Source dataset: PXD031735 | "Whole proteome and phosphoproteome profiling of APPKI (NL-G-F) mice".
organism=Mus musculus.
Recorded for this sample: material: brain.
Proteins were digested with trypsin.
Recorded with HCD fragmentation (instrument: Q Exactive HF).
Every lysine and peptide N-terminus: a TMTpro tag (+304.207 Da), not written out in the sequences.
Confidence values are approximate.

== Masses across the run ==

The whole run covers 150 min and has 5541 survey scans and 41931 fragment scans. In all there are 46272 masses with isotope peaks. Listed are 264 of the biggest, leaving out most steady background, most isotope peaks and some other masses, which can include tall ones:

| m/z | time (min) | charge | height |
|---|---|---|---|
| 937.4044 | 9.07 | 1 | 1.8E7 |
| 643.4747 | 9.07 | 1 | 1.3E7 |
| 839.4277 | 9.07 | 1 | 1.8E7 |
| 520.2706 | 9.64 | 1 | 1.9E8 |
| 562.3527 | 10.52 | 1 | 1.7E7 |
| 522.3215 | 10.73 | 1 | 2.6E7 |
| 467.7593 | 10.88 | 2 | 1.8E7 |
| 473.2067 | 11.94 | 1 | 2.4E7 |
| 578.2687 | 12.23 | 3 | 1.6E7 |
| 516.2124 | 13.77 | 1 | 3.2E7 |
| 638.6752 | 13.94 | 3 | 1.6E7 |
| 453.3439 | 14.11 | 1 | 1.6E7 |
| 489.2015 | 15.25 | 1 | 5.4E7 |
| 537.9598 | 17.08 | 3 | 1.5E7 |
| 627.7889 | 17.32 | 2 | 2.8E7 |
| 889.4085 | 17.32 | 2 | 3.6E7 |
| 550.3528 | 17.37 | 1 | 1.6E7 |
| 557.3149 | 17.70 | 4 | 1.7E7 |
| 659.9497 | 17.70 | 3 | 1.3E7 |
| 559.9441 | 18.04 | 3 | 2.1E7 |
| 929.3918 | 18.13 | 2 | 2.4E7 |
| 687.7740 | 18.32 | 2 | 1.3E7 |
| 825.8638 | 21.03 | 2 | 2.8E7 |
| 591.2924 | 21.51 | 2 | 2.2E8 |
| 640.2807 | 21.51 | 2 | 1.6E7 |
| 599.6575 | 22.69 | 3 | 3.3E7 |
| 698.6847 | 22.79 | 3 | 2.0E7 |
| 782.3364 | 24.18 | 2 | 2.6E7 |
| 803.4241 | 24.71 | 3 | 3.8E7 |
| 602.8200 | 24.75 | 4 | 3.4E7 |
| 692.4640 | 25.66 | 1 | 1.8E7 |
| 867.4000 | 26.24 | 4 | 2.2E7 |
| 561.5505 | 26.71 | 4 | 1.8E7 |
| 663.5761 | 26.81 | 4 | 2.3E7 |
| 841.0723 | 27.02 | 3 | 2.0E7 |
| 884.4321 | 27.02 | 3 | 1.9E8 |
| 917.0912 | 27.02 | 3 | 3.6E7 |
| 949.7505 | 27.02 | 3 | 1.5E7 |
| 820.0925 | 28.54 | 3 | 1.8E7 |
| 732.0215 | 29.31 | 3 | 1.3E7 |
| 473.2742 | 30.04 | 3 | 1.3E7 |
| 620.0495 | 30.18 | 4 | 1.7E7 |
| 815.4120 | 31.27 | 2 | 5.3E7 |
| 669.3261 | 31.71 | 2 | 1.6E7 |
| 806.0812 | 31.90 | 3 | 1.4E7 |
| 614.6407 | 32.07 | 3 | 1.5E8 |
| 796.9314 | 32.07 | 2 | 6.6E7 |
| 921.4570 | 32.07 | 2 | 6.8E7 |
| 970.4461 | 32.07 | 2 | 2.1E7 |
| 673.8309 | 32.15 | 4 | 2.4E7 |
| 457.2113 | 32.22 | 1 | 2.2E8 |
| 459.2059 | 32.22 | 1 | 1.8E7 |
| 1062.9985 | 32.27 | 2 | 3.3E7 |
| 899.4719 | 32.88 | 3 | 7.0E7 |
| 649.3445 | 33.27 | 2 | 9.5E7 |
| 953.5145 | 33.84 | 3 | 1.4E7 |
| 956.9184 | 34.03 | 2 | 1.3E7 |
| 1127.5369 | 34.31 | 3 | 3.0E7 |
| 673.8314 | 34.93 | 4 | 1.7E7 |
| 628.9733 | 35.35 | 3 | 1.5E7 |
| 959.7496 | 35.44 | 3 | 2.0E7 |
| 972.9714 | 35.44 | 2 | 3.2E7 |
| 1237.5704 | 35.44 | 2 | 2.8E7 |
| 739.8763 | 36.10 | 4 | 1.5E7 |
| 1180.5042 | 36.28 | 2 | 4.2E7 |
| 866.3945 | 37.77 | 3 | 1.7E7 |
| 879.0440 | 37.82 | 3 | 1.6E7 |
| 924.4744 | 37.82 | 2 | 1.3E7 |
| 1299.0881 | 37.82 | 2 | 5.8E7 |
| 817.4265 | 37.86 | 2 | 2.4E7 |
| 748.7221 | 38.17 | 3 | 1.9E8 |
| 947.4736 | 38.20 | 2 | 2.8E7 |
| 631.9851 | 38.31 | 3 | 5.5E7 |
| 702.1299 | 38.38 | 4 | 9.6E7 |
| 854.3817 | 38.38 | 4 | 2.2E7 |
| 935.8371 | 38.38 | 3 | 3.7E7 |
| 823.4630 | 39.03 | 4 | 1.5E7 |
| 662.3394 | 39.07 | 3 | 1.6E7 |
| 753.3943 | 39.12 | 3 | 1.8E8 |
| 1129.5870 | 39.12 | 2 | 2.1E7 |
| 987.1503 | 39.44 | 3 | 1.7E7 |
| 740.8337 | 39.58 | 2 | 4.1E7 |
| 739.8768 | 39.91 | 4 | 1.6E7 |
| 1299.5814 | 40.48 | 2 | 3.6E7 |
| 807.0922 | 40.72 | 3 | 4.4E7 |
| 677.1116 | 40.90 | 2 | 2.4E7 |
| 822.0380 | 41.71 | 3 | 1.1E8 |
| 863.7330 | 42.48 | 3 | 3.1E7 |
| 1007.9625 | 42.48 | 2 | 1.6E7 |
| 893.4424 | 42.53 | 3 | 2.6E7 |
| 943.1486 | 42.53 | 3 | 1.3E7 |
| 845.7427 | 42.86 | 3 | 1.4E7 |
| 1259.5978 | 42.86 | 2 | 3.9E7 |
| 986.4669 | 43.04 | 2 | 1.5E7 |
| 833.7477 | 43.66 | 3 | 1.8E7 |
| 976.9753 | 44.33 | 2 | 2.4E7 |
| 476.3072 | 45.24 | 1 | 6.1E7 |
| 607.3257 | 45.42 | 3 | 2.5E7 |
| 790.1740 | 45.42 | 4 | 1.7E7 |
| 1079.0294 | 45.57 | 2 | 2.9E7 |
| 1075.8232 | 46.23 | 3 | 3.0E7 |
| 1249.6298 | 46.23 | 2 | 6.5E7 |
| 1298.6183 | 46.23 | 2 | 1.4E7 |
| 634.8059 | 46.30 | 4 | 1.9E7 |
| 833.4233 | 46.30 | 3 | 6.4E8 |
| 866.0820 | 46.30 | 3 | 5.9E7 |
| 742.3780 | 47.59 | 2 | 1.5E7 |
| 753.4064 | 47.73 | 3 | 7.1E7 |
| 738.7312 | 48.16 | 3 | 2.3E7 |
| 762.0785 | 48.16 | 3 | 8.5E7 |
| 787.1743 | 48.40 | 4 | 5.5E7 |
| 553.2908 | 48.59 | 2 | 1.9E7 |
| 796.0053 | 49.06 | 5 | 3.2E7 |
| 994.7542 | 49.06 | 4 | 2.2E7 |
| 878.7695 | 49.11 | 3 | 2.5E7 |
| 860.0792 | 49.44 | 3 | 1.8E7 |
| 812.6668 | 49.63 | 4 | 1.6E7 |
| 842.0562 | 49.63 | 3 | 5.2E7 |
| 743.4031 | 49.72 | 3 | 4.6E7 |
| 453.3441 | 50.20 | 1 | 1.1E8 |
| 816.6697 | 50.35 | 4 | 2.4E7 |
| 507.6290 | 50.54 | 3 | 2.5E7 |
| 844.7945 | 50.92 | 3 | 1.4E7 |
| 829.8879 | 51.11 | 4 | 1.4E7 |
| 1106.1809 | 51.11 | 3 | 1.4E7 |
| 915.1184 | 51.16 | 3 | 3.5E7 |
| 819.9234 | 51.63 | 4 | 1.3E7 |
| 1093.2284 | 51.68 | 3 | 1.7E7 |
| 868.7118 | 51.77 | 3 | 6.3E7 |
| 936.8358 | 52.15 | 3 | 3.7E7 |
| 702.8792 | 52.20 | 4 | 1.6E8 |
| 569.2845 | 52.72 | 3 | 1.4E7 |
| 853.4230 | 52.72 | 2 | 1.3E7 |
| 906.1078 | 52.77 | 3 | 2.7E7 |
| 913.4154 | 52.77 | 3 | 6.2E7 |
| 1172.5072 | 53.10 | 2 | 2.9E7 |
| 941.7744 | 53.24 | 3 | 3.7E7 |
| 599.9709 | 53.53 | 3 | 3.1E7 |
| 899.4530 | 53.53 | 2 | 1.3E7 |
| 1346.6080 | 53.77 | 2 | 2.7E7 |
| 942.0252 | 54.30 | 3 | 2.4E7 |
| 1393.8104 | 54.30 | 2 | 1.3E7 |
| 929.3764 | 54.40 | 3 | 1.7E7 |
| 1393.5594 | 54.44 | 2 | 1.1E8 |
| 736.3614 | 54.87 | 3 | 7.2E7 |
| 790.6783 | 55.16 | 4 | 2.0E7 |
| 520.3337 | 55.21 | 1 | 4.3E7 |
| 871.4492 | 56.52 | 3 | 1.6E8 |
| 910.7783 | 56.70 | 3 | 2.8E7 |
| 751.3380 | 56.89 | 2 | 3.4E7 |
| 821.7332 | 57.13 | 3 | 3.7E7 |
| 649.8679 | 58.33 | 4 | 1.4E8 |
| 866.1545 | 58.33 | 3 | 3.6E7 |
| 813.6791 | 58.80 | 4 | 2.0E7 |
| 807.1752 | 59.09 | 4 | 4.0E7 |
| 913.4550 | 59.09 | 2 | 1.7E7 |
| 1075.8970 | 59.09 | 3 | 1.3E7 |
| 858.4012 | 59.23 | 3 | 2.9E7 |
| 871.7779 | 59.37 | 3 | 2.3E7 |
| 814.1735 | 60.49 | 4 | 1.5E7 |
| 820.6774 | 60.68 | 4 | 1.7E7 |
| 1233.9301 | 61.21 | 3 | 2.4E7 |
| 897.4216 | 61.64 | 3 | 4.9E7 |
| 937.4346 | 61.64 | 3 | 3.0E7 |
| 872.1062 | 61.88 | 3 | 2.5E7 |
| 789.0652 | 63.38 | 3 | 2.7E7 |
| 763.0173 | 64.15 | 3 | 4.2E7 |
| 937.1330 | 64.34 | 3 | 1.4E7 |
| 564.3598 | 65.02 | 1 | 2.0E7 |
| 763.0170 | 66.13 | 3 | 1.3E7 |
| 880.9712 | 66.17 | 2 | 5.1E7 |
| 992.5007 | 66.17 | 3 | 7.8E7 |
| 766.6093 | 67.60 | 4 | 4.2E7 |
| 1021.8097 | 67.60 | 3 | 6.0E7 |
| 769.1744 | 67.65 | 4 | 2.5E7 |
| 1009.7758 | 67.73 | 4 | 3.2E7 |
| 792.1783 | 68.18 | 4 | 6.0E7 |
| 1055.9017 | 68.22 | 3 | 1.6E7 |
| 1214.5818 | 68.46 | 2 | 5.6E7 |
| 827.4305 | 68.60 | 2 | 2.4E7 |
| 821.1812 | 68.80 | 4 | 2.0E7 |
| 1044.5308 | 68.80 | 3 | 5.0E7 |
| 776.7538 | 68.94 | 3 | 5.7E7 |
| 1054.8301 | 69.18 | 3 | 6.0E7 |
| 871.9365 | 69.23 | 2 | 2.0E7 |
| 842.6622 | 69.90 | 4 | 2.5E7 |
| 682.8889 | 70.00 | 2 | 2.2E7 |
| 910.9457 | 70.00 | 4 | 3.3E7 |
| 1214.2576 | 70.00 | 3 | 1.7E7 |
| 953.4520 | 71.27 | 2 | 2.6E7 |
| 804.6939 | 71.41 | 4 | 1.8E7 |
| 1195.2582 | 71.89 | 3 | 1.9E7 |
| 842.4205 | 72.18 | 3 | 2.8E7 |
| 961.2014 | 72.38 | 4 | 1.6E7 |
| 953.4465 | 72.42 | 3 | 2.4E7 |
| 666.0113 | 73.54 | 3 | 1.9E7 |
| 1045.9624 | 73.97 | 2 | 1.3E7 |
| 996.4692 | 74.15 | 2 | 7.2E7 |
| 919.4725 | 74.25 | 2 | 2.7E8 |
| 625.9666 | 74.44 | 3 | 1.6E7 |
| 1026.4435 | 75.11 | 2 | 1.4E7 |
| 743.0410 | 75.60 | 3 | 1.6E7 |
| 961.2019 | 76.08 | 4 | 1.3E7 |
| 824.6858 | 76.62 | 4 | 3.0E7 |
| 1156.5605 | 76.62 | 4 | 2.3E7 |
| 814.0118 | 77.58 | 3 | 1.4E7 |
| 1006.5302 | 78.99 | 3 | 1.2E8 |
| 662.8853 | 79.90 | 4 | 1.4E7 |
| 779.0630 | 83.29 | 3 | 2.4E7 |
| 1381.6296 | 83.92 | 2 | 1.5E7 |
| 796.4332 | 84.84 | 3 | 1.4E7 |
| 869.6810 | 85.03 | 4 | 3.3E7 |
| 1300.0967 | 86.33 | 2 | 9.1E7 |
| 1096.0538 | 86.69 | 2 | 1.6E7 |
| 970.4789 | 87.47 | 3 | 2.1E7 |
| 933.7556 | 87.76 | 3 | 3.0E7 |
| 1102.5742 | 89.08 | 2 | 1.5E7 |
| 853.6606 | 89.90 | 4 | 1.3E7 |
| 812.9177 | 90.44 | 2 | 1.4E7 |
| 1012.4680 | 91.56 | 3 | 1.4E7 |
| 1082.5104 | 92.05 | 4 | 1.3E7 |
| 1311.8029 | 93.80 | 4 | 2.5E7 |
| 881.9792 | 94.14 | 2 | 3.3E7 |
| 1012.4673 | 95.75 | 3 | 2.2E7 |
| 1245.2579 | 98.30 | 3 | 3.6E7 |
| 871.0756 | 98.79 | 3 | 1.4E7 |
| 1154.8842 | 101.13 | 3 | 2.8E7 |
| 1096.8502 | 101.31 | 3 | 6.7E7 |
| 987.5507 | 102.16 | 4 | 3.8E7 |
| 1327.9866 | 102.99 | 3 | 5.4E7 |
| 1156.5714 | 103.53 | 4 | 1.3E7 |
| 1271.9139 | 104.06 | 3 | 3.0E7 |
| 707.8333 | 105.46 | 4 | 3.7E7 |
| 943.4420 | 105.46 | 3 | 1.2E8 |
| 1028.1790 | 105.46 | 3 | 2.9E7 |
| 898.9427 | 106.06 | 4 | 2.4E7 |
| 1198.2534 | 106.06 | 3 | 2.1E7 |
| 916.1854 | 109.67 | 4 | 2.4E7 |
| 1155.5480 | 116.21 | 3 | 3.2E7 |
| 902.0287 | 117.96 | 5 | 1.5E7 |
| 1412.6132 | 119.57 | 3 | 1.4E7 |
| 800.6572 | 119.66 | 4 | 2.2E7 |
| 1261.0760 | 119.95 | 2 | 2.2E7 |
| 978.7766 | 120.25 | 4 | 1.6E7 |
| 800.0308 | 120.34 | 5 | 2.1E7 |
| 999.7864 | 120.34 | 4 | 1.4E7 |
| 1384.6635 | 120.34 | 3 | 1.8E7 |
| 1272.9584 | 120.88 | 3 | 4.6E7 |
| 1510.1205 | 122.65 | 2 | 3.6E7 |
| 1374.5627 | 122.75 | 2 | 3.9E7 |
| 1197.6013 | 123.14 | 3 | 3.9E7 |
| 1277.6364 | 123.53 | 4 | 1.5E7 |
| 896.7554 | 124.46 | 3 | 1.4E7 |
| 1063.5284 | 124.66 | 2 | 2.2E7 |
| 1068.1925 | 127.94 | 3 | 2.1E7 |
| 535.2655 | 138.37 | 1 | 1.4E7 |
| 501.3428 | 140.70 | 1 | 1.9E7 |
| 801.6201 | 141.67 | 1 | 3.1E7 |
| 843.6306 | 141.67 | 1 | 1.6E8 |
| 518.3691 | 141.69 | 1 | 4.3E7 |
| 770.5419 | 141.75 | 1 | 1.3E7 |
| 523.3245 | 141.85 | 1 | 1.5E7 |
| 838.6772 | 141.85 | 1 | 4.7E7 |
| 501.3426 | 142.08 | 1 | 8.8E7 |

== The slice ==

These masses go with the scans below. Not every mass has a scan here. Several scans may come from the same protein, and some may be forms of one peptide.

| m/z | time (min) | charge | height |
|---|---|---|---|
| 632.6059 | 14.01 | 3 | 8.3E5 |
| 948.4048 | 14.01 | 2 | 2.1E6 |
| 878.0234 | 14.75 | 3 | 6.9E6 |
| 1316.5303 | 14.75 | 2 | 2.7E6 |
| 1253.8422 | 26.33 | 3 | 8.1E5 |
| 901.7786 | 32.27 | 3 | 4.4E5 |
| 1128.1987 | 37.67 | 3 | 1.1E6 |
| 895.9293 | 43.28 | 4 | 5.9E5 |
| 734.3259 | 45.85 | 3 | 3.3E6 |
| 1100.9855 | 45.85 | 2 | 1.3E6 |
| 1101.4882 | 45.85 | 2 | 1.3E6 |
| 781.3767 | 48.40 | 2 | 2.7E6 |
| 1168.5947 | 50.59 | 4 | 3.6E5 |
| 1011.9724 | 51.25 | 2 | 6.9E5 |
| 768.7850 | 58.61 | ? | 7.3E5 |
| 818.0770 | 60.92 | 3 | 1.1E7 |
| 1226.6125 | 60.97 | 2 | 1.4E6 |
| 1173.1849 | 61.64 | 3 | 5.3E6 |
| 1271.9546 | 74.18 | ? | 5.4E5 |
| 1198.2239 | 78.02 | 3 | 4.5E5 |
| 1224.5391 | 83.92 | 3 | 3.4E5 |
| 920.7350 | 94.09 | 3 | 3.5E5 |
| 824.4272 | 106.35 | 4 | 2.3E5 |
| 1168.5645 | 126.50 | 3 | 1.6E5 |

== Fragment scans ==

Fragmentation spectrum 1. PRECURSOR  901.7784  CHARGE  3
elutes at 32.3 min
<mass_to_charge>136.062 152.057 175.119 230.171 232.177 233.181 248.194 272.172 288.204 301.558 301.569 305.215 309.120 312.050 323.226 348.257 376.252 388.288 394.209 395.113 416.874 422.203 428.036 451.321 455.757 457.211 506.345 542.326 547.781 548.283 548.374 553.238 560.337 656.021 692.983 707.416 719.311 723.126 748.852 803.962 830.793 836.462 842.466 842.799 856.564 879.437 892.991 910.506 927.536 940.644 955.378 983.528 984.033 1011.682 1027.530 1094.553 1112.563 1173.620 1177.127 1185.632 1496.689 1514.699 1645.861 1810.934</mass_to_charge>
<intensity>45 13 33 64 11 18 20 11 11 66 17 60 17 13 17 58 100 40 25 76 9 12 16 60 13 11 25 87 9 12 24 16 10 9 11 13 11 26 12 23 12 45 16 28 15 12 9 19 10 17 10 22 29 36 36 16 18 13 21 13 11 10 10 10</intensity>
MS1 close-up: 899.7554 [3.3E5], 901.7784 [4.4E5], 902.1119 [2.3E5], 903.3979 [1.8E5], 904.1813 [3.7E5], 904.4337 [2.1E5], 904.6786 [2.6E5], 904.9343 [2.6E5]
Best match: APS(ph)PRDS(ph)DAESDAGKK
Confidence: possible
Could also be: APS(ph)PRDSDAES(ph)DAGKK - unlikely
The doubt is over which residue is modified.
Protein: Microtubule cross-linking factor 1 (Mtcl1, Q3UHU5)
Peaks accounted for, assuming the first: y1 +K 451.321, y3 +GK 940.644, y4 +A 1011.682, y4^2 506.345, y8^2 707.416, b1 +A 376.252, y13-98^2 983.528, b3-98 542.326, b6-98 910.506, b6-98^2 455.757, a1 348.257, tag ion 305.215, y13-98^2 isotope 984.033

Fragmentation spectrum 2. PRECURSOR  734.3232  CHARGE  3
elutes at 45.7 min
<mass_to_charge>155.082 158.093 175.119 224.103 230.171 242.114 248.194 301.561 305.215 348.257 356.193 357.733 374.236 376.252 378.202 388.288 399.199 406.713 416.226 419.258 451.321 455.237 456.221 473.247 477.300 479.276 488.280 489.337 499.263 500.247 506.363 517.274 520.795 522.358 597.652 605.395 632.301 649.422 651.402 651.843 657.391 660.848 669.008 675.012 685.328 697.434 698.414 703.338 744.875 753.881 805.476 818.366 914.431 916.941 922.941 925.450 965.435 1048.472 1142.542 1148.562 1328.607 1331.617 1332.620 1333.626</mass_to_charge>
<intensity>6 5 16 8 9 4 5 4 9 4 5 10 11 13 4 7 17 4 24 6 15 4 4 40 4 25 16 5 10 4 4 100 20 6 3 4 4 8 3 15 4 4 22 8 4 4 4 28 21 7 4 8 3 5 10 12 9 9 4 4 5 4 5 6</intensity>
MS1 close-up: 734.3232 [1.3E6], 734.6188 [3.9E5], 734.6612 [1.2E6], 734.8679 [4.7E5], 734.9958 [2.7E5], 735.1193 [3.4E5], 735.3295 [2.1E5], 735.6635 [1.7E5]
Best match: ALS(ph)RQDT(ph)FDADTPGSR
Confidence: confident
Could also be: none close
Protein: Voltage-dependent L-type calcium channel subunit beta-1 (Cacnb1, Q8R3Z5)
Peaks accounted for: y1 +R 175.119, y4 +PGS 416.226, y5 +T 517.274, y6 +D 632.301, y7 +A 703.338, y8 +D 818.366, y9 +F 965.435, b1 +A 376.252, b2 +L 489.337, y1-17 158.093, y4-17 399.199, y5-18 499.263, y5-17 500.247, y7-18 685.328, y10-98 1048.472, b4-98^2 357.733, b6-98^2 479.276, a1 348.257, int PG 155.082, int PGS-18 224.103, int PGS 242.114, tag ion 305.215

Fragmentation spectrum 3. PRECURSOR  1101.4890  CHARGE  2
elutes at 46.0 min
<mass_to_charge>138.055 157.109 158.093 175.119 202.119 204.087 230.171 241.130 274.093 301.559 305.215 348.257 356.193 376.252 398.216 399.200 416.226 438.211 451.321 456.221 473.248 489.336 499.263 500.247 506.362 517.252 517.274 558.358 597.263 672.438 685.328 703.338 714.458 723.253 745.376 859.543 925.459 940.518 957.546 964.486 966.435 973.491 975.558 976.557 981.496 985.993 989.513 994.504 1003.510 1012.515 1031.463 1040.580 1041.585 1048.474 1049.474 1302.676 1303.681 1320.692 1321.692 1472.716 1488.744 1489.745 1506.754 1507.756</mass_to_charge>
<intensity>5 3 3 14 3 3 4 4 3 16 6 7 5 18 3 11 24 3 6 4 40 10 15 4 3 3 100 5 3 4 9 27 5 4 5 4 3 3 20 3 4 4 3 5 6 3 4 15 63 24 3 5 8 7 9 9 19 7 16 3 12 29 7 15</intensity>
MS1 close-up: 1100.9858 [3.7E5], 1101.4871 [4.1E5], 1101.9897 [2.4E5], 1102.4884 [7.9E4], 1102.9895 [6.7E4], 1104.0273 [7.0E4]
Best match: ALS(ph)RQDTFDADT(ph)PGSR with an M+1 precursor
Confidence: probable
Could also be: ALS(ph)RQDT(ph)FDADTPGSR with an M+1 precursor - unlikely
The doubt is over which residue is modified.
Protein: Voltage-dependent L-type calcium channel subunit beta-1 (Cacnb1, Q8R3Z5)
Peaks accounted for, assuming the first: y1 +R 175.119, y4 +PGS 416.226, b1 +A 376.252, b2 +L 489.336, y1-18 157.109, y1-17 158.093, y4-18 398.216, y4-17 399.200, y5-98 499.263, y7-98 685.328, y10-98 1048.474, b3-98 558.358, b4-98 714.458, b6-98 957.546, b9-98 1320.692, b11-98 1506.754, a1 348.257, tag ion 305.215, y10-98 isotope 1049.474, b9-98 isotope 1321.692, b11-98 isotope 1507.756

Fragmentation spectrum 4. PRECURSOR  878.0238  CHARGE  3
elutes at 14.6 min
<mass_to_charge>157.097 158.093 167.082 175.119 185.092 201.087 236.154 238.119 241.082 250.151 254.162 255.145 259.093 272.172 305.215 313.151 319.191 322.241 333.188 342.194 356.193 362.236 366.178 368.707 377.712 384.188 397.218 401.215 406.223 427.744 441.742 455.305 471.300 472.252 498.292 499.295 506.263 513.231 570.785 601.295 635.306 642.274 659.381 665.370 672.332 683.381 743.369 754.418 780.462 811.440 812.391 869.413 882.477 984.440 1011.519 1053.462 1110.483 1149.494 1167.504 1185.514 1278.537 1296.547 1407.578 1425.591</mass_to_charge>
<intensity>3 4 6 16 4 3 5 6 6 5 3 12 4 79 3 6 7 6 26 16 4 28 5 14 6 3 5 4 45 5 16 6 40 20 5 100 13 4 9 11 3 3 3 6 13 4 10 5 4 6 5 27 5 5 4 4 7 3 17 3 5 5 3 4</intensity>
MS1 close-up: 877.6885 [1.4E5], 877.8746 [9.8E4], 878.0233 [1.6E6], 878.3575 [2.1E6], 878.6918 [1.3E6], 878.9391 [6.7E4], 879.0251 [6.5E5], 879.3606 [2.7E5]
Best match: GHPSAGAEEEGGS(ph)DGS(ph)AAEAEPR
Confidence: confident
Could also be: none close
Protein: Eukaryotic translation initiation factor 3 subunit B (Eif3b, Q8JZQ9)
Peaks accounted for: y1 +R 175.119, y2 +P 272.172, y3 +E 401.215, y4 +A 472.252, y5 +E 601.295, y6 +A 672.332, y7 +A 743.369, b1 +G 362.236, b2 +H 499.295, b2^2 250.151, b4 +PS 683.381, b4^2 342.194, b5 +A 754.418, b5^2 377.712, b6 +G 811.440, b6^2 406.223, b7 +A 882.477, b7^2 441.742, b8 +E 1011.519, b8^2 506.263, b9^2 +E 570.785, b10^2 +E 635.306, y1-17 158.093, y2-18 254.162, y2-17 255.145, y3-17 384.188, y8-98 812.391, y9-98 869.413, y10-98 984.440, b4-18 665.370, b4-18^2 333.188, b5-18^2 368.707, b6-18^2 397.218, a2 471.300, int PS-28 157.097, int PS-18 167.082, int PS 185.092, int AE 201.087, int EE-18 241.082, int EE 259.093, int PSAG 313.151, int PSAGAE 513.231, tag ion 305.215

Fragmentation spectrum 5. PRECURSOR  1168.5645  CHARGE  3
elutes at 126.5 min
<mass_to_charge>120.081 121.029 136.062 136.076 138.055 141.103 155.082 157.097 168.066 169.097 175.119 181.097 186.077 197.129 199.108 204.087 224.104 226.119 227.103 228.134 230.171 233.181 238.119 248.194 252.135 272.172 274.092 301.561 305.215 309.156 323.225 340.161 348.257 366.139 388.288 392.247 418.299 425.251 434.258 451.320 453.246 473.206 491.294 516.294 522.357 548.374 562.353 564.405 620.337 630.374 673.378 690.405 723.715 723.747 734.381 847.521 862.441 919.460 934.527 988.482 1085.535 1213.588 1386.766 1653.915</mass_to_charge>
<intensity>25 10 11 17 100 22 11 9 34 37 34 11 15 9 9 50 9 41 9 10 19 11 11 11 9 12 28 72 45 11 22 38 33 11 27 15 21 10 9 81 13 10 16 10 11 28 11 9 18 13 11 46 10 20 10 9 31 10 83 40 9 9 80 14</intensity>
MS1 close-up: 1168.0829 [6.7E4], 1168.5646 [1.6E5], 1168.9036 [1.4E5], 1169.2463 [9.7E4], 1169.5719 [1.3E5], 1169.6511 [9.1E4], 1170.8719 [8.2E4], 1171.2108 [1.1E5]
Best match: WENQGS(ph)PQTS(ph)LSAPAVPQNLPFPPALHR
Confidence: unlikely
Could also be: WENQGS(ph)PQTSLS(ph)APAVPQNLPFPPALHR - unlikely; WENQGS(ph)PQT(ph)SLSAPAVPQNLPFPPALHR - unlikely
The doubt is over which residue is modified.
Protein: Membrane-associated guanylate kinase, WW and PDZ domain-containing protein 2 (Magi2, Q9WVQ1)
Peaks accounted for, assuming the first: y1 +R 175.119, y6 690.405, y8 +PF 934.527, y12 1386.766, y15 +PAV 1653.915, b1 +W 491.294, b2 +E 620.337, b3 +N 734.381, b4 +Q 862.441, b5 +G 919.460, y6-17 673.378, b6-98 988.482, b7-98 1085.535, b8-98 1213.588, int PQN 340.161, int PQNL 453.246, int PPALH 516.294, immonium F 120.081, tag ion 305.215

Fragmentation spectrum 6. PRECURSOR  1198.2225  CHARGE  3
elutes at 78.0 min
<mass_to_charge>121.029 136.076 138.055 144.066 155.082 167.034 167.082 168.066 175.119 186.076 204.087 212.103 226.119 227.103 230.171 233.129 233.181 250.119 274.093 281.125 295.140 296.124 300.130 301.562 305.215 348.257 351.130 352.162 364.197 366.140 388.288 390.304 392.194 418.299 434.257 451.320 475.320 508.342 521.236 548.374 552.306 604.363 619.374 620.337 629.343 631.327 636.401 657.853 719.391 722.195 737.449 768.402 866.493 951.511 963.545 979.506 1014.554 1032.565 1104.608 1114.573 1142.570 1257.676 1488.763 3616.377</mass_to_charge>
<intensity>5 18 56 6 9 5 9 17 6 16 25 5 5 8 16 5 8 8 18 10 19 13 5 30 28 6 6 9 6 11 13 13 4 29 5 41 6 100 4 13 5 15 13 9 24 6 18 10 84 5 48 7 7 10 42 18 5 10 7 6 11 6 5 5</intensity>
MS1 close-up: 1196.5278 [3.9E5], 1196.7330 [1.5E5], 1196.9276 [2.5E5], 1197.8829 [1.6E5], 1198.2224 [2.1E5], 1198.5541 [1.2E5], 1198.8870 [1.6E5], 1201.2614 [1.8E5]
Best match: LGEDPYYTENGGGQGYSSGPGAS(ph)PETQGK with an M+1 precursor
Confidence: confident
Could also be: none close
Protein: Hematopoietic progenitor cell antigen CD34 (Cd34, Q64314)
Peaks accounted for: y1 +K 451.320, y2 +G 508.342, y3 +Q 636.401, y4 +T 737.449, y5 +E 866.493, y6 +P 963.545, b1 +L 418.299, b2 +G 475.320, b3 +E 604.363, b4 +D 719.391, b6 +PY 979.506, b7 +Y 1142.570, y3-17 619.374, y7-98 1032.565, y8-98^2 552.306, y10-98 1257.676, y10-98^2 629.343, y11-98^2 657.853, y13-98 1488.763, a1 390.304, a6 951.511, a7 1114.573, int GP 155.082, int GPG 212.103, int PGA 226.119, int PE 227.103, int GGGQ 300.130, immonium Y 136.076, tag ion 305.215

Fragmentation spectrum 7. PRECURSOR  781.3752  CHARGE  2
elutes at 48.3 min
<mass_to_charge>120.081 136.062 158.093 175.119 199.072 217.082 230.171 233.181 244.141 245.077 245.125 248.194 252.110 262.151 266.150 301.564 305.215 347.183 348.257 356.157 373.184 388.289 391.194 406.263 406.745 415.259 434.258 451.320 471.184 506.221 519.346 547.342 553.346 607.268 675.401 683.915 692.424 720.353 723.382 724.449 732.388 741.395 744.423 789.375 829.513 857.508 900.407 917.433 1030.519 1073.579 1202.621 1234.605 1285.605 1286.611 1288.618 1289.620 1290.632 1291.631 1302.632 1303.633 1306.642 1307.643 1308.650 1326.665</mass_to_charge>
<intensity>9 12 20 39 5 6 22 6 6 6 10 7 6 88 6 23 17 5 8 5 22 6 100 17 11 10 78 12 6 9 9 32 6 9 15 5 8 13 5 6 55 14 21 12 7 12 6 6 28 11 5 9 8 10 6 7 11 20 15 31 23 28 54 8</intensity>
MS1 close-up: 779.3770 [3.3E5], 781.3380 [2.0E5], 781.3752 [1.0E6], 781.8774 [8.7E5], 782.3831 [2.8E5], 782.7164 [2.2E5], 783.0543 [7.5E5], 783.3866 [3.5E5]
Best match: EIQS(ph)ITDESR
Confidence: confident
Could also be: none close
Protein: Solute carrier family 12 member 5 (Slc12a5, Q91V14)
Peaks accounted for: y1 +R 175.119, y2 +S 262.151, y3 +E 391.194, y4 +D 506.221, y5 +T 607.268, y6 +I 720.353, b1 +E 434.258, b2 +I 547.342, b3 +Q 675.401, y1-17 158.093, y2-18 244.141, y2-17 245.125, y3-18 373.184, y7-98 789.375, y8-98 917.433, y9-98 1030.519, b4-98 744.423, b5-98 857.508, b7-98 1073.579, b8-98 1202.621, a1 406.263, a2 519.346, precursor-98^2 732.388, int TD-18 199.072, int TD 217.082, int DE 245.077, tag ion 305.215

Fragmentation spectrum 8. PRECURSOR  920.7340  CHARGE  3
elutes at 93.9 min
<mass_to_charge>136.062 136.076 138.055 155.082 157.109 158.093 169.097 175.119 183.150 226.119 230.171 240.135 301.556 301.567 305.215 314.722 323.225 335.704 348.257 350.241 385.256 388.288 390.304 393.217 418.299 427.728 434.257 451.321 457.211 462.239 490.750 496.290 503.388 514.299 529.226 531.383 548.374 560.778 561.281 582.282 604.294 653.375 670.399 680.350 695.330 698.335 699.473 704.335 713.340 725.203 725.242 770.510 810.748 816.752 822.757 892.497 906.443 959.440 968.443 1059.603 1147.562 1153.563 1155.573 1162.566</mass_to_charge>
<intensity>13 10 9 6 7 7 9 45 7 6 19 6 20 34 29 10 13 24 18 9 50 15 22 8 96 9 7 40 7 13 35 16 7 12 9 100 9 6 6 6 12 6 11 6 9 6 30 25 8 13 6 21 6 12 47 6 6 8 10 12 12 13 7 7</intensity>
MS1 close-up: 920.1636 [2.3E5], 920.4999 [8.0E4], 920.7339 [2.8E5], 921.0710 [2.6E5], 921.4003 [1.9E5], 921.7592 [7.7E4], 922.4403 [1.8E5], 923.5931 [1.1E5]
Best match: LLPAASSDAES(ph)GTGS(ph)S(ph)DREPIR
Confidence: unlikely
Could also be: LLPAASSDAESGT(ph)GS(ph)S(ph)DREPIR - unlikely; LLPAAS(ph)S(ph)DAESGTGSS(ph)DREPIR - unlikely; LLPAASSDAES(ph)GT(ph)GSS(ph)DREPIR - unlikely
The doubt is over which residue is modified.
Protein: Microtubule cross-linking factor 1 (Mtcl1, Q3UHU5), if the peptide is right
Peaks accounted for, assuming the first: y1 +R 175.119, y3 +PI 385.256, y4 +E 514.299, y5 +R 670.399, y5^2 335.704, y6^2 +D 393.217, b1 +L 418.299, b2 +L 531.383, b4 +PA 699.473, b5 +A 770.510, b8 +SSD 1059.603, y1-18 157.109, y1-17 158.093, y4-18 496.290, y5-17 653.375, y7-98^2 427.728, a1 390.304, a2 503.388, int PA 169.097, int PAA 240.135, int PAASSD 529.226, tag ion 305.215

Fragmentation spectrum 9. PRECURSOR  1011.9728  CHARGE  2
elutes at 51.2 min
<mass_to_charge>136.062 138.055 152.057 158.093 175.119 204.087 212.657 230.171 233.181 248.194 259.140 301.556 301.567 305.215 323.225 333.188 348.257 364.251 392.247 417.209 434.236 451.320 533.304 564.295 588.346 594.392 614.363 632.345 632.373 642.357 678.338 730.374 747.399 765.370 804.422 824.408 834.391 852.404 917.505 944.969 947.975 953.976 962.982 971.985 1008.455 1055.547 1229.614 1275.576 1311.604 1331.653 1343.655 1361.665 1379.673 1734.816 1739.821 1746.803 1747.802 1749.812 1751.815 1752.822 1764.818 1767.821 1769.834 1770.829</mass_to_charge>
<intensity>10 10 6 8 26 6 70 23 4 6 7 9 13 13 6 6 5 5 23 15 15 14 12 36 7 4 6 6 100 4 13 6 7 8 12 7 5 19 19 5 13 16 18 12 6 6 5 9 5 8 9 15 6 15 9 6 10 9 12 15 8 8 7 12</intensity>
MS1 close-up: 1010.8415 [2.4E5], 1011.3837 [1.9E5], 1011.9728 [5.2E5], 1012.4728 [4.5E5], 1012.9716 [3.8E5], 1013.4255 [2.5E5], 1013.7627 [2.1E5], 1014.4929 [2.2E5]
Best match: SGDNSSSS(ph)LGDVVTGTR
Confidence: likely
Could also be: SGDNSSS(ph)SLGDVVTGTR - unlikely
The doubt is over which residue is modified.
Protein: Voltage-dependent L-type calcium channel subunit beta-1 (Cacnb1, Q8R3Z5)
Peaks accounted for, assuming the first: y1 +R 175.119, y3 +GT 333.188, y4 +T 434.236, y5 +V 533.304, y6 +V 632.373, y7 +D 747.399, y8 +G 804.422, y9 +L 917.505, b1 +S 392.247, b3 +GD 564.295, b4 +N 678.338, b5 +S 765.370, b6 +S 852.404, y1-17 158.093, y2-17 259.140, y4-17 417.209, y6-18 614.363, y7-17 730.374, y14-98 1361.665, b6-18 834.391, b8-98 1008.455, a1 364.251, a6 824.408, precursor-98^2 962.982, tag ion 305.215

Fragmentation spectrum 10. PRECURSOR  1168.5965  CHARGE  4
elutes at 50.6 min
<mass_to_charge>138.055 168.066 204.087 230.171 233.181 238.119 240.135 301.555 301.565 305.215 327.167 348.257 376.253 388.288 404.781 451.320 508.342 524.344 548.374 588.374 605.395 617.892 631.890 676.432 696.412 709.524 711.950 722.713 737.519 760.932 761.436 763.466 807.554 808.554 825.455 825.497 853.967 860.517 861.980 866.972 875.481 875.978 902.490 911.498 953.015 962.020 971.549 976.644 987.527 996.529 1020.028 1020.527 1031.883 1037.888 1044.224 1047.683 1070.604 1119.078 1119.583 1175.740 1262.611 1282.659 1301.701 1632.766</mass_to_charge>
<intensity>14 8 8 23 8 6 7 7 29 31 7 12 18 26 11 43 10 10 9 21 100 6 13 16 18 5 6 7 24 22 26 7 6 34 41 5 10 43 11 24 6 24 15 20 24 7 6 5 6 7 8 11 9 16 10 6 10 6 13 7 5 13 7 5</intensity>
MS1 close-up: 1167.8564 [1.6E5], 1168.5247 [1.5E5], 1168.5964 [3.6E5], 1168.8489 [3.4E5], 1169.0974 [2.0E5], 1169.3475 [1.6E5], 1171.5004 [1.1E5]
Best match: AKPAAQSEEETATSPAASPTPQSAERS(ph)PSQEPSAPGK with an M+1 precursor
Confidence: possible
Could also be: AKPAAQSEEETATSPAASPTPQS(ph)AERSPSQEPSAPGK with an M+1 precursor - unlikely; AKPAAQSEEETATS(ph)PAASPTPQSAERSPSQEPSAPGK with an M+1 precursor - unlikely; AKPAAQSEEETATSPAASPT(ph)PQSAERSPSQEPSAPGK with an M+1 precursor - unlikely
The doubt is over which residue is modified.
Protein: Eukaryotic translation initiation factor 3 subunit B (Eif3b, Q8JZQ9)
Peaks accounted for, assuming the first: y1 +K 451.320, y2 +G 508.342, y3 +P 605.395, y4 +A 676.432, y5 +S 763.466, y6 +P 860.517, y10 1301.701, b1 +A 376.253, b2 +K 808.554, b2^2 404.781, b4 +PA 976.644, b5 +A 1047.683, b5^2 524.344, b6 +Q 1175.740, b6^2 588.374, b7^2 +S 631.890, b8^2 +E 696.412, b9^2 +E 760.932, b10^2 +E 825.455, b11^2 +T 875.978, b12^2 +A 911.498, b13^2 +T 962.020, y7-18 971.549, y17-98^2 1020.028, y19-98^2 1119.078, b11-18^2 866.972, b12-18^2 902.490, b13-18^2 953.015, b14-18^2 996.529, a1 348.257, int PAA 240.135, int TPQ 327.167, tag ion 305.215, b9^2 isotope 761.436, y17-98^2 isotope 1020.527, y19-98^2 isotope 1119.583

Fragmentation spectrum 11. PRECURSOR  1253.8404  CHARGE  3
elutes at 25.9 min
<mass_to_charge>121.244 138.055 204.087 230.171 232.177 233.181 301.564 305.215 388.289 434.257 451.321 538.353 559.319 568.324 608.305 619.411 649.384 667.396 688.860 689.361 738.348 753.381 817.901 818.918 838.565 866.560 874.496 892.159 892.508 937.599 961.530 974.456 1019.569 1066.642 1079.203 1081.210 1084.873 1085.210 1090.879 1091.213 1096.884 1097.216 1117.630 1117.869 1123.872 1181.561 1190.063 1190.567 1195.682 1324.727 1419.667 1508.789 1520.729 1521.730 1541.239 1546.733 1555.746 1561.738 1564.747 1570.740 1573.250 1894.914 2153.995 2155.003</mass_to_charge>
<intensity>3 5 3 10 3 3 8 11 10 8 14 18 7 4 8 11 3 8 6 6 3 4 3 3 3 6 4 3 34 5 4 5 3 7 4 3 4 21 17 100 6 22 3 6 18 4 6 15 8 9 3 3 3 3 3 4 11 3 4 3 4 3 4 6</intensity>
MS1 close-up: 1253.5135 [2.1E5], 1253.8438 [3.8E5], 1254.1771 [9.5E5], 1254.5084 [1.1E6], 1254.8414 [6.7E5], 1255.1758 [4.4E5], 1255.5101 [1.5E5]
Best match: unknown

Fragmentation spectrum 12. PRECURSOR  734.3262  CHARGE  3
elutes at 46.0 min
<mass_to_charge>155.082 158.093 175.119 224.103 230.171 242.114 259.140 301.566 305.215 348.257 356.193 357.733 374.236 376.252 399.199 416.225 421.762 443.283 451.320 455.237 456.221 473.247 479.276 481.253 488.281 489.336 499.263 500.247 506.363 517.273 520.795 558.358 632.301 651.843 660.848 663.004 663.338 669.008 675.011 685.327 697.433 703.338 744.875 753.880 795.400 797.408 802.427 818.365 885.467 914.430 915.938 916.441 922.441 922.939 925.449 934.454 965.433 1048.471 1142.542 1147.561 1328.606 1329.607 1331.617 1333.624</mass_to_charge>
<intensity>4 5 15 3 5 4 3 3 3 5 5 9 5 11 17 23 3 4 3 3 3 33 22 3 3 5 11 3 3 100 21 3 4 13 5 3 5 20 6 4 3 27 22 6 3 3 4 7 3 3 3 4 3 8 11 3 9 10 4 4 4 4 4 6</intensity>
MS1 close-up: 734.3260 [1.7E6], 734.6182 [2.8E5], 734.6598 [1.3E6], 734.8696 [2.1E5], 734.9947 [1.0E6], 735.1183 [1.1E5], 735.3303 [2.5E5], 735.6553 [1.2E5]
The same precursor as scan 2 and at about the same time. Recurring here: that scan's b2, y1, y4, y5, y6, y7, y8 and y9.
Best match: ALS(ph)RQDT(ph)FDADTPGSR
Confidence: confident
Could also be: none close
Protein: Voltage-dependent L-type calcium channel subunit beta-1 (Cacnb1, Q8R3Z5)
Peaks accounted for: y1 +R 175.119, y4 +PGS 416.225, y5 +T 517.273, y5^2 259.140, y6 +D 632.301, y7 +A 703.338, y8 +D 818.365, y9 +F 965.433, b1 +A 376.252, b2 +L 489.336, y1-17 158.093, y4-17 399.199, y5-18 499.263, y5-17 500.247, y7-18 685.327, y10-98 1048.471, b3-98 558.358, b4-98^2 357.733, b5-98^2 421.762, b6-98^2 479.276, a1 348.257, int PG 155.082, int PGS-18 224.103, int PGS 242.114, tag ion 305.215

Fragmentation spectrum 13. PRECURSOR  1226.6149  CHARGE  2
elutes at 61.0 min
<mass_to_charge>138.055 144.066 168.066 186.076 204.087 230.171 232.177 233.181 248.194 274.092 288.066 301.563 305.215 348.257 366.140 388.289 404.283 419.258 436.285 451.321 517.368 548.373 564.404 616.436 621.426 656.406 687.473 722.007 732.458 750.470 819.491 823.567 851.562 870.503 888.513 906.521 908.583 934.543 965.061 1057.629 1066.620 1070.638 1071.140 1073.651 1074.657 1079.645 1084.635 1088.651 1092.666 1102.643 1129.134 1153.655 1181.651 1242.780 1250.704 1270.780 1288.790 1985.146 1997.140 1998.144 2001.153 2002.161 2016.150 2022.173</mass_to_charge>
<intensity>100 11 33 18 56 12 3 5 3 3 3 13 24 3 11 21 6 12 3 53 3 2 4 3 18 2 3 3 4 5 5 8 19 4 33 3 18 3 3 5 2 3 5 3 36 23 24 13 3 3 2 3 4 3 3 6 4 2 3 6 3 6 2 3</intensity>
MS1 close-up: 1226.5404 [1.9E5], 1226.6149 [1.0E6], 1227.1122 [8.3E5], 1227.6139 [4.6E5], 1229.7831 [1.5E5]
Best match: NKGPS(ph)PVS(ph)S(ph)EGIK
Confidence: likely
Could also be: none close
Protein: Solute carrier family 12 member 5 (Slc12a5, Q91V14), if the peptide is right
Peaks accounted for: y1 +K 451.321, y2 +I 564.404, y3 +G 621.426, y4 +E 750.470, b1 +N 419.258, b2 +K 851.562, b3 +G 908.583, y4-18 732.458, y5-98 819.491, b5-98 1074.657, b7-98 1270.780, a2 823.567, tag ion 305.215

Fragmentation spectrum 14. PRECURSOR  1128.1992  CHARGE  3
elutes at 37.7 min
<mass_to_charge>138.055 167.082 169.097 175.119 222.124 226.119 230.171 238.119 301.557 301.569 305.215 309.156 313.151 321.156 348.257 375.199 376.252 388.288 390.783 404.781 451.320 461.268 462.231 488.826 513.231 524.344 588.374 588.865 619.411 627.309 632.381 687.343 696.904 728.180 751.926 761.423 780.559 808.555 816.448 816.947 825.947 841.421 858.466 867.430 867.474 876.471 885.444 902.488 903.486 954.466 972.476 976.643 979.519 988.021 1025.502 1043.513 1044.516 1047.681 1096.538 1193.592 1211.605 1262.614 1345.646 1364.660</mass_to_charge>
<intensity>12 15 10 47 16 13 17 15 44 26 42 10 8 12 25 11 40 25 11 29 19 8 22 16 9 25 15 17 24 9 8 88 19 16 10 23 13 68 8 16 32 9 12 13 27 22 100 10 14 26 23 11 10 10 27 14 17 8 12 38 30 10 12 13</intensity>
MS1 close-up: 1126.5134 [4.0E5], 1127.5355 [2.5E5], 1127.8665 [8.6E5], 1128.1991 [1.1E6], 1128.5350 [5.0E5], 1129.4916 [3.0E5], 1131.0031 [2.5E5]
Best match: AKPAAQ(deam)SEEET(ph)AT(ph)SPAASPTPQSAER with an M+1 precursor
Confidence: unlikely
Could also be: AKPAAQS(ph)EEETATS(ph)PAASPTPQSAER with an M+2 precursor - unlikely; AKPAAQS(ph)EEETATSPAAS(ph)PTPQSAER with an M+2 precursor - unlikely
Protein: Eukaryotic translation initiation factor 3 subunit B (Eif3b, Q8JZQ9)
Peaks accounted for, assuming the first: y1 +R 175.119, y3 +AE 375.199, y4 +S 462.231, y6 +PQ 687.343, y8 +PT 885.444, y9 +S 972.476, y10 +A 1043.513, y12 +PA 1211.605, b1 +A 376.252, b2 +K 808.555, b2^2 404.781, b4 +PA 976.643, b4^2 488.826, b5 +A 1047.681, b5^2 524.344, b6^2 +Q(deam) 588.865, b7^2 +S 632.381, b8^2 +E 696.904, b9^2 +E 761.423, b10^2 +E 825.947, y8-18 867.430, y9-18 954.466, y10-18 1025.502, y11-18 1096.538, y12-18 1193.592, b10-18^2 816.947, a1 348.257, a2 780.559, int PA 169.097, int PQ 226.119, int PQS 313.151, int PQSAE 513.231, tag ion 305.215, y10 isotope 1044.516

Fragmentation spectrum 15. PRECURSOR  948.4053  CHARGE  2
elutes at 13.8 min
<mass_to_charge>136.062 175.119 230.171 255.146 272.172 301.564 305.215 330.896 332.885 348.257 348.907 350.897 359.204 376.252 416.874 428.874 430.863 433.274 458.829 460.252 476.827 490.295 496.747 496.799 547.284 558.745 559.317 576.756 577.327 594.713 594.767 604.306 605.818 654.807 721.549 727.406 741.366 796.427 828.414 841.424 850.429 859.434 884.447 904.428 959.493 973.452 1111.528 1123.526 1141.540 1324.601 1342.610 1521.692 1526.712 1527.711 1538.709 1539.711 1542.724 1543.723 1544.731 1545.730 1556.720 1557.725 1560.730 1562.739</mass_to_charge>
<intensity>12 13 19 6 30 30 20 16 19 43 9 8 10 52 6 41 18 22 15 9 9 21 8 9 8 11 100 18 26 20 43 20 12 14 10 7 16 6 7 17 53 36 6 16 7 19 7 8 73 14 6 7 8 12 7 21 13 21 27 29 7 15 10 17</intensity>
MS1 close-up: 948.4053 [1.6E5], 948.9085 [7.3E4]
Best match: AGGS(ph)PAS(ph)YHGSTSPR
Confidence: confident
Could also be: none close
Protein: Epsin-2 (Epn2, Q8CHU3)
Peaks accounted for: y1 +R 175.119, y2 +P 272.172, y3 +S 359.204, y4 +T 460.252, y5 +S 547.284, y6 +G 604.306, y7 +H 741.366, y8 +Y 904.428, b1 +A 376.252, b2 +G 433.274, b3 +G 490.295, y2-17 255.146, y9-98 973.452, y11-98 1141.540, b4-98 559.317, b6-98 727.406, a1 348.257, tag ion 305.215

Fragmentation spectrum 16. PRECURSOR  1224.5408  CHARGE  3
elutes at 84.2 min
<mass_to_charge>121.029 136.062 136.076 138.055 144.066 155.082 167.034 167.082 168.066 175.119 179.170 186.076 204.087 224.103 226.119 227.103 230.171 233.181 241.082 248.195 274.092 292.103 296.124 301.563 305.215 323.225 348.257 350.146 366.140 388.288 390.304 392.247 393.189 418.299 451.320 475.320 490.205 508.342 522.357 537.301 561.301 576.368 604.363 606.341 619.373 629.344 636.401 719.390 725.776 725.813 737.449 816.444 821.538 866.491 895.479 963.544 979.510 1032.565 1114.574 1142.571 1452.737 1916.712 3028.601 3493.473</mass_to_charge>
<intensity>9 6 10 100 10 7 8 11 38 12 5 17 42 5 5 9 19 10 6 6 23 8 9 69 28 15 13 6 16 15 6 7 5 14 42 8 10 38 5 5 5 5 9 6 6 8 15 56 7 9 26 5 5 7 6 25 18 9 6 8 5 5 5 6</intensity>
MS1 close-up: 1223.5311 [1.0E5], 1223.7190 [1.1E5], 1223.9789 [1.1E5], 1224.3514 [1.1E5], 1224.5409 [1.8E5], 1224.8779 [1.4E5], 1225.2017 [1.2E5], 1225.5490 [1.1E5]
Best match: LGEDPYYT(ph)ENGGGQGYSSGPGAS(ph)PETQGK
Confidence: unlikely
Could also be: LGEDPYYTENGGGQGYSS(ph)GPGAS(ph)PETQGK - unlikely; LGEDPYYTENGGGQGYS(ph)SGPGAS(ph)PETQGK - unlikely; LGEDPYYTENGGGQGY(ph)SSGPGAS(ph)PETQGK - unlikely
The doubt is over which residue is modified.
Protein: Hematopoietic progenitor cell antigen CD34 (Cd34, Q64314)
Peaks accounted for, assuming the first: y1 +K 451.320, y2 +G 508.342, y3 +Q 636.401, y4 +T 737.449, y5 +E 866.491, y6 +P 963.544, b1 +L 418.299, b2 +G 475.320, b3 +E 604.363, b4 +D 719.390, b5 +P 816.444, b6 +Y 979.510, b7 +Y 1142.571, y3-17 619.373, y7-98 1032.565, y10-98^2 629.344, a1 390.304, a3 576.368, a7 1114.574, int PGA 226.119, immonium Y 136.076, tag ion 305.215

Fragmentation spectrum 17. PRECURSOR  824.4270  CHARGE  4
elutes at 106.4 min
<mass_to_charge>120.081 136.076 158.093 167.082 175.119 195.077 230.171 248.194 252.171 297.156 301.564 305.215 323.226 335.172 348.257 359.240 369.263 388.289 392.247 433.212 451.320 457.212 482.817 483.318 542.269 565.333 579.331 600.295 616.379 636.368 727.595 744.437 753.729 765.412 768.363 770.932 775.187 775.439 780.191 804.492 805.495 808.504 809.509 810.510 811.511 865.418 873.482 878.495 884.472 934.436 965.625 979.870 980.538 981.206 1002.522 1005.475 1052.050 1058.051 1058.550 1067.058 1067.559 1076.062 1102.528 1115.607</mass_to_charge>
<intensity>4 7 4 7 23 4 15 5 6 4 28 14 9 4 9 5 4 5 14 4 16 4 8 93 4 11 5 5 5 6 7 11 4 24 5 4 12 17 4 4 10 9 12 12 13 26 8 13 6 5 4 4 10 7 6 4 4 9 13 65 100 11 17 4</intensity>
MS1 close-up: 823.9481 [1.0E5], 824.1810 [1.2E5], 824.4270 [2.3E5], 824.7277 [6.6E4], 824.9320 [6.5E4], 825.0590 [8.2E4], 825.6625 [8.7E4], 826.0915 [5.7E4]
Best match: KLDPAQS(ph)AS(ph)RENLLEEQGSIALR with an M+1 precursor
Confidence: probable
Could also be: none close
Protein: Spectrin alpha chain, non-erythrocytic 1 (Sptan1, P16546)
Peaks accounted for: y1 +R 175.119, y3 +AL 359.240, y6 +GSI 616.379, y7 +Q 744.437, y8 +E 873.482, y9 +E 1002.522, y10 +L 1115.607, b1^2 +K 369.263, b3 +LD 965.625, b3^2 483.318, y1-17 158.093, y16-98^2 884.472, int PAQ 297.156, tag ion 305.215

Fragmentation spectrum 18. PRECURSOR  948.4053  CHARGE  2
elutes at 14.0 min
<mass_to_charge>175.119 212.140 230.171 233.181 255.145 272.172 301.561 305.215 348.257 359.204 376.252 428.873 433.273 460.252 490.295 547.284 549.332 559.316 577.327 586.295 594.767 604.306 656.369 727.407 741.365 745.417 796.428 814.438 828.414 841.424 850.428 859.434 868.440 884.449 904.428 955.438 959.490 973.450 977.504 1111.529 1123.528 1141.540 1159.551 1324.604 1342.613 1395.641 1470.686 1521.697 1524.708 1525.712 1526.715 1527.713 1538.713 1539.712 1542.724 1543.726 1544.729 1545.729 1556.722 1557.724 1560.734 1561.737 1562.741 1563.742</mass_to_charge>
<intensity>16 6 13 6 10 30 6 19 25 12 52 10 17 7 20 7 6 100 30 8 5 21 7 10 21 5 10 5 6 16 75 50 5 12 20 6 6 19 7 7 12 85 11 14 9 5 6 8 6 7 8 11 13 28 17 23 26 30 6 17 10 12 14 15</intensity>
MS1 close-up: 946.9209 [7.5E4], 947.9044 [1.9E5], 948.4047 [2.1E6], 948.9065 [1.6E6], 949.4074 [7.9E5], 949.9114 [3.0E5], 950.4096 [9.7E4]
Same precursor as scan 15 and at about the same time. Shared peaks include scan 15's y1, y2, y3, y4, y5, y6, y7 and y8.
Best match: AGGS(ph)PAS(ph)YHGSTSPR
Confidence: probable
Could also be: AGGSPAS(ph)Y(ph)HGSTSPR - unlikely
The doubt is over which residue is modified.
Protein: Epsin-2 (Epn2, Q8CHU3)
Peaks accounted for, assuming the first: y1 +R 175.119, y2 +P 272.172, y3 +S 359.204, y4 +T 460.252, y5 +S 547.284, y6 +G 604.306, y7 +H 741.365, y8 +Y 904.428, b1 +A 376.252, b2 +G 433.273, b3 +G 490.295, y2-17 255.145, y6-18 586.295, y9-98 973.450, y11-98 1141.540, b4-98 559.316, b5-98 656.369, b6-98 727.407, a1 348.257, tag ion 305.215

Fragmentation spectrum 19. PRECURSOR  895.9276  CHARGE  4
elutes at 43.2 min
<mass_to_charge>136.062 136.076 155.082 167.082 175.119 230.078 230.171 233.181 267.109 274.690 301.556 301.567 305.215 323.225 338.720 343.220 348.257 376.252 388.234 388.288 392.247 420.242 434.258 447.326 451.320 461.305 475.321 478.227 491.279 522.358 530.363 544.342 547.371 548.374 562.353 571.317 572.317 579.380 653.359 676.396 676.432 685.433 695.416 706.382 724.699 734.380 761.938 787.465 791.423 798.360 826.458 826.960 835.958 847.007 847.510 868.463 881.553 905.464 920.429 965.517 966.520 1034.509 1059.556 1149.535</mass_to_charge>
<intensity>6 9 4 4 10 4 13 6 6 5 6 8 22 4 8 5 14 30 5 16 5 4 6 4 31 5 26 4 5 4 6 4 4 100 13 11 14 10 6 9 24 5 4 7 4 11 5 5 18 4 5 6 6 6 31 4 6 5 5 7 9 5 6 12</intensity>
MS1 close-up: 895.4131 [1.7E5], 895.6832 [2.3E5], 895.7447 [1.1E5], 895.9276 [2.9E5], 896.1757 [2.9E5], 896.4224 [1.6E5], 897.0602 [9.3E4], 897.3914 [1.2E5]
Best match: AVSNDNEDTNGDGVHEITSRDS(ph)PVHPK with an M+2 precursor
Confidence: possible
Could also be: AVSNDNEDTNGDGVHEITS(ph)RDSPVHPK with an M+2 precursor - unlikely; AVSNDNEDTNGDGVHEIT(ph)SRDSPVHPK with an M+2 precursor - unlikely; AVSNDNEDT(ph)N(deam)GDGVHEITSRDSPVHPK with an M+1 precursor - unlikely
Protein: Jouberin (Ahi1, Q8K3E5)
Peaks accounted for, assuming the first: y1 +K 451.320, y2 +P 548.374, y2^2 274.690, y3 +H 685.433, y3^2 343.220, y5 +PV 881.553, b1 +A 376.252, b2 +V 475.321, b3 +S 562.353, b4 +N 676.396, b5 +D 791.423, b6 +N 905.464, b7 +E 1034.509, b8 +D 1149.535, y2-18 530.363, y11-98^2 761.938, y12-98^2 826.458, b3-18 544.342, a1 348.257, a2 447.326, int ND 230.078, int HE 267.109, tag ion 305.215, y12-98^2 isotope 826.960

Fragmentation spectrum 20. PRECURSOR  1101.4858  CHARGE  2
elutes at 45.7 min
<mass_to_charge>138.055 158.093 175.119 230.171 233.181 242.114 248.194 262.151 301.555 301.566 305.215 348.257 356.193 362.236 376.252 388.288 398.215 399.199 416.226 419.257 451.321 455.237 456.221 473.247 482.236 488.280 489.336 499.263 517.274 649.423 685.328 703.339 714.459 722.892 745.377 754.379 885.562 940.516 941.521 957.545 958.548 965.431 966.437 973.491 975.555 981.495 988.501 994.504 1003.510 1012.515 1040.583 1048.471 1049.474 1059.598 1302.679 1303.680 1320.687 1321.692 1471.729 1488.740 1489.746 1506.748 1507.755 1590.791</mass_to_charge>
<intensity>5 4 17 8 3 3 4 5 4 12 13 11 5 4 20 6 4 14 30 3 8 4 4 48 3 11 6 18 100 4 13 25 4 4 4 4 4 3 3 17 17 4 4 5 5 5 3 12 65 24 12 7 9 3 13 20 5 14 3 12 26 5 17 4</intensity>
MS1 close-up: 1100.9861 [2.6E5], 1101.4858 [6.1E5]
Best match: ALS(ph)RQDTFDADT(ph)PGSR with an M+1 precursor
Confidence: probable
Could also be: ALS(ph)RQDT(ph)FDADTPGSR with an M+1 precursor - unlikely; ALSRQDT(ph)FDADT(ph)PGSR with an M+1 precursor - unlikely
The doubt is over which residue is modified.
Protein: Voltage-dependent L-type calcium channel subunit beta-1 (Cacnb1, Q8R3Z5)
Peaks accounted for, assuming the first: y1 +R 175.119, y2 +S 262.151, y4 +PG 416.226, b1 +A 376.252, b2 +L 489.336, y1-17 158.093, y4-18 398.215, y4-17 399.199, y5-98 499.263, y7-98 685.328, y10-98 1048.471, b4-98 714.459, b6-98 957.545, b9-98 1320.687, b11-98 1506.748, a1 348.257, int PGS 242.114, tag ion 305.215, b6-98 isotope 958.548, y10-98 isotope 1049.474, b9-98 isotope 1321.692, b11-98 isotope 1507.755

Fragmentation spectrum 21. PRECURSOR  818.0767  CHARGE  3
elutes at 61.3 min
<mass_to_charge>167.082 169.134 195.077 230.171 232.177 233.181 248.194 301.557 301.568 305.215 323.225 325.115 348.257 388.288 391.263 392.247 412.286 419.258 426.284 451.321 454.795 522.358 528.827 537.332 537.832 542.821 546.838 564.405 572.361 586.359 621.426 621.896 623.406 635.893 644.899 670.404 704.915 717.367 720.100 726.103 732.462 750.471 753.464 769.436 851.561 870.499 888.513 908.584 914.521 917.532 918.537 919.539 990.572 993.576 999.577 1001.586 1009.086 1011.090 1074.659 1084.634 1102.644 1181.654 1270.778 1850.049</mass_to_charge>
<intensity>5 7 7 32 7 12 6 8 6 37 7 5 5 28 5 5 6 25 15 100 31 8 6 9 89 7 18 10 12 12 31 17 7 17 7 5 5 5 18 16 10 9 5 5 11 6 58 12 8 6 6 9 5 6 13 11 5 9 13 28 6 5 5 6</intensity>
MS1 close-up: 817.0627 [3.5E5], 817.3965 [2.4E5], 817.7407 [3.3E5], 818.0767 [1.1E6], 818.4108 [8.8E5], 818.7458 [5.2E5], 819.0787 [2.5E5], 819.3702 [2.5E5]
Best match: NKGPS(ph)PVS(ph)S(ph)EGIK
Confidence: confident
Could also be: none close
Protein: Solute carrier family 12 member 5 (Slc12a5, Q91V14)
Peaks accounted for: y1 +K 451.321, y2 +I 564.405, y3 +G 621.426, y4 +E 750.471, b1 +N 419.258, b2 +K 851.561, b2^2 426.284, b3 +G 908.584, b3^2 454.795, y4-18 732.462, b5-98 1074.659, b5-98^2 537.832, b6-98^2 586.359, b7-98 1270.778, b7-98^2 635.893, a1 391.263, tag ion 305.215

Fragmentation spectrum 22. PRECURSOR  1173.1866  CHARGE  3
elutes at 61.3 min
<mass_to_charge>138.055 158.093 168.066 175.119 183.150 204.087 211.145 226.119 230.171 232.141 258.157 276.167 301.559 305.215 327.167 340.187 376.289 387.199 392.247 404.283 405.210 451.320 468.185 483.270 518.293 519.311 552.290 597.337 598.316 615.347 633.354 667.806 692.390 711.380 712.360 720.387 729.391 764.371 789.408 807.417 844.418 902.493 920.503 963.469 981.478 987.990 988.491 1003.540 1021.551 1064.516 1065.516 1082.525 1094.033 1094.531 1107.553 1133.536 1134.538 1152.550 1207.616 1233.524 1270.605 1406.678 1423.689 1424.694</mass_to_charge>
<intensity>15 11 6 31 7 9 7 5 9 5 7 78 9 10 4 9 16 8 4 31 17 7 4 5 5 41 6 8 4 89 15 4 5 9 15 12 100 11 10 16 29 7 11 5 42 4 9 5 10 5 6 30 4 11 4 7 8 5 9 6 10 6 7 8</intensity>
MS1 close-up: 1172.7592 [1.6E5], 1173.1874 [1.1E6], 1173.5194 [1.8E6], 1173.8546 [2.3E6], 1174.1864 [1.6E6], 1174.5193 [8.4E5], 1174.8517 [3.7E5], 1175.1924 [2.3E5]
Best match: not identified

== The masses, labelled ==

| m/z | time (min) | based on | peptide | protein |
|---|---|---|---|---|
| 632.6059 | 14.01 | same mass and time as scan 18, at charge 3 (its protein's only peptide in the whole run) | AGGS(ph)PAS(ph)YHGSTSPR (site uncertain) | Epn2 (rests on one peptide) |
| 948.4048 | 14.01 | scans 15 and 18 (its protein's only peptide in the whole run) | AGGS(ph)PAS(ph)YHGSTSPR | Epn2 (rests on one peptide) |
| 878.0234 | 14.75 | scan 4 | GHPSAGAEEEGGS(ph)DGS(ph)AAEAEPR | Eif3b |
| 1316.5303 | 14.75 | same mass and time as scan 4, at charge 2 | GHPSAGAEEEGGS(ph)DGS(ph)AAEAEPR | Eif3b |
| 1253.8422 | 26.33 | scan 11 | unlabelled | - |
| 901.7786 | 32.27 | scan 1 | APS(ph)PRDS(ph)DAESDAGKK (site uncertain) | Mtcl1 |
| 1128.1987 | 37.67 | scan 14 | AKPAAQ(deam)SEEET(ph)AT(ph)SPAASPTPQSAER with an M+1 precursor (modification uncertain) | Eif3b |
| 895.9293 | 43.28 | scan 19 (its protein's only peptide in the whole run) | AVSNDNEDTNGDGVHEITSRDS(ph)PVHPK with an M+2 precursor (modification uncertain) | Ahi1 (rests on one peptide) |
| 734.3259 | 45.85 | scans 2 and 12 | ALS(ph)RQDT(ph)FDADTPGSR | Cacnb1 |
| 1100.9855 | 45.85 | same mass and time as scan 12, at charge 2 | ALS(ph)RQDT(ph)FDADTPGSR | Cacnb1 |
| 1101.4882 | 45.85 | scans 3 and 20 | ALS(ph)RQDTFDADT(ph)PGSR with an M+1 precursor (site uncertain) | Cacnb1 |
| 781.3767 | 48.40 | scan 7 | EIQS(ph)ITDESR | Slc12a5 |
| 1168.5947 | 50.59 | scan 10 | AKPAAQSEEETATSPAASPTPQSAERS(ph)PSQEPSAPGK with an M+1 precursor (site uncertain) | Eif3b |
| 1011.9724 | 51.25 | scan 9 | SGDNSSSS(ph)LGDVVTGTR (site uncertain) | Cacnb1 |
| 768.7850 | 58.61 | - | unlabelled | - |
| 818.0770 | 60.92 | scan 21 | NKGPS(ph)PVS(ph)S(ph)EGIK | Slc12a5 |
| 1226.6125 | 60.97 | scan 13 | NKGPS(ph)PVS(ph)S(ph)EGIK (uncertain) | Slc12a5, if the peptide is right |
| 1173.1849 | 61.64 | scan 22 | unlabelled | - |
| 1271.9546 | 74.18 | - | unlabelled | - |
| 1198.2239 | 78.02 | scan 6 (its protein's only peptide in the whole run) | LGEDPYYTENGGGQGYSSGPGAS(ph)PETQGK with an M+1 precursor | Cd34 (rests on one peptide) |
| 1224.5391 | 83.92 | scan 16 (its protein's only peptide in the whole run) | LGEDPYYT(ph)ENGGGQGYSSGPGAS(ph)PETQGK (site uncertain) | Cd34 (rests on one peptide) |
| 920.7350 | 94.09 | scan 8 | LLPAASSDAES(ph)GTGS(ph)S(ph)DREPIR (only a guess) | Mtcl1, if the peptide is right |
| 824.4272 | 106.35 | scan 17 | KLDPAQS(ph)AS(ph)RENLLEEQGSIALR with an M+1 precursor | Sptan1 |
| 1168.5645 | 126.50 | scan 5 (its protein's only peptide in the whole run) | WENQGS(ph)PQTS(ph)LSAPAVPQNLPFPPALHR (site uncertain) | Magi2 (rests on one peptide) |

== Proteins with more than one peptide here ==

- Scans 2, 3, 9, 12 and 20: 2 peptides of Voltage-dependent L-type calcium channel subunit beta-1 (Cacnb1, Q8R3Z5). These scans cover residues 186-202 and 493-508 of its 597 residues.
- Scans 4, 10 and 14: 3 peptides of Eukaryotic translation initiation factor 3 subunit B (Eif3b, Q8JZQ9). These scans cover residues 62-98 and 108-130 of its 803 residues.
- Scans 7 and 21: 2 peptides of Solute carrier family 12 member 5 (Slc12a5, Q91V14). These scans cover residues 952-961 and 1040-1052 of its 1138 residues. Scan 13 may belong here too.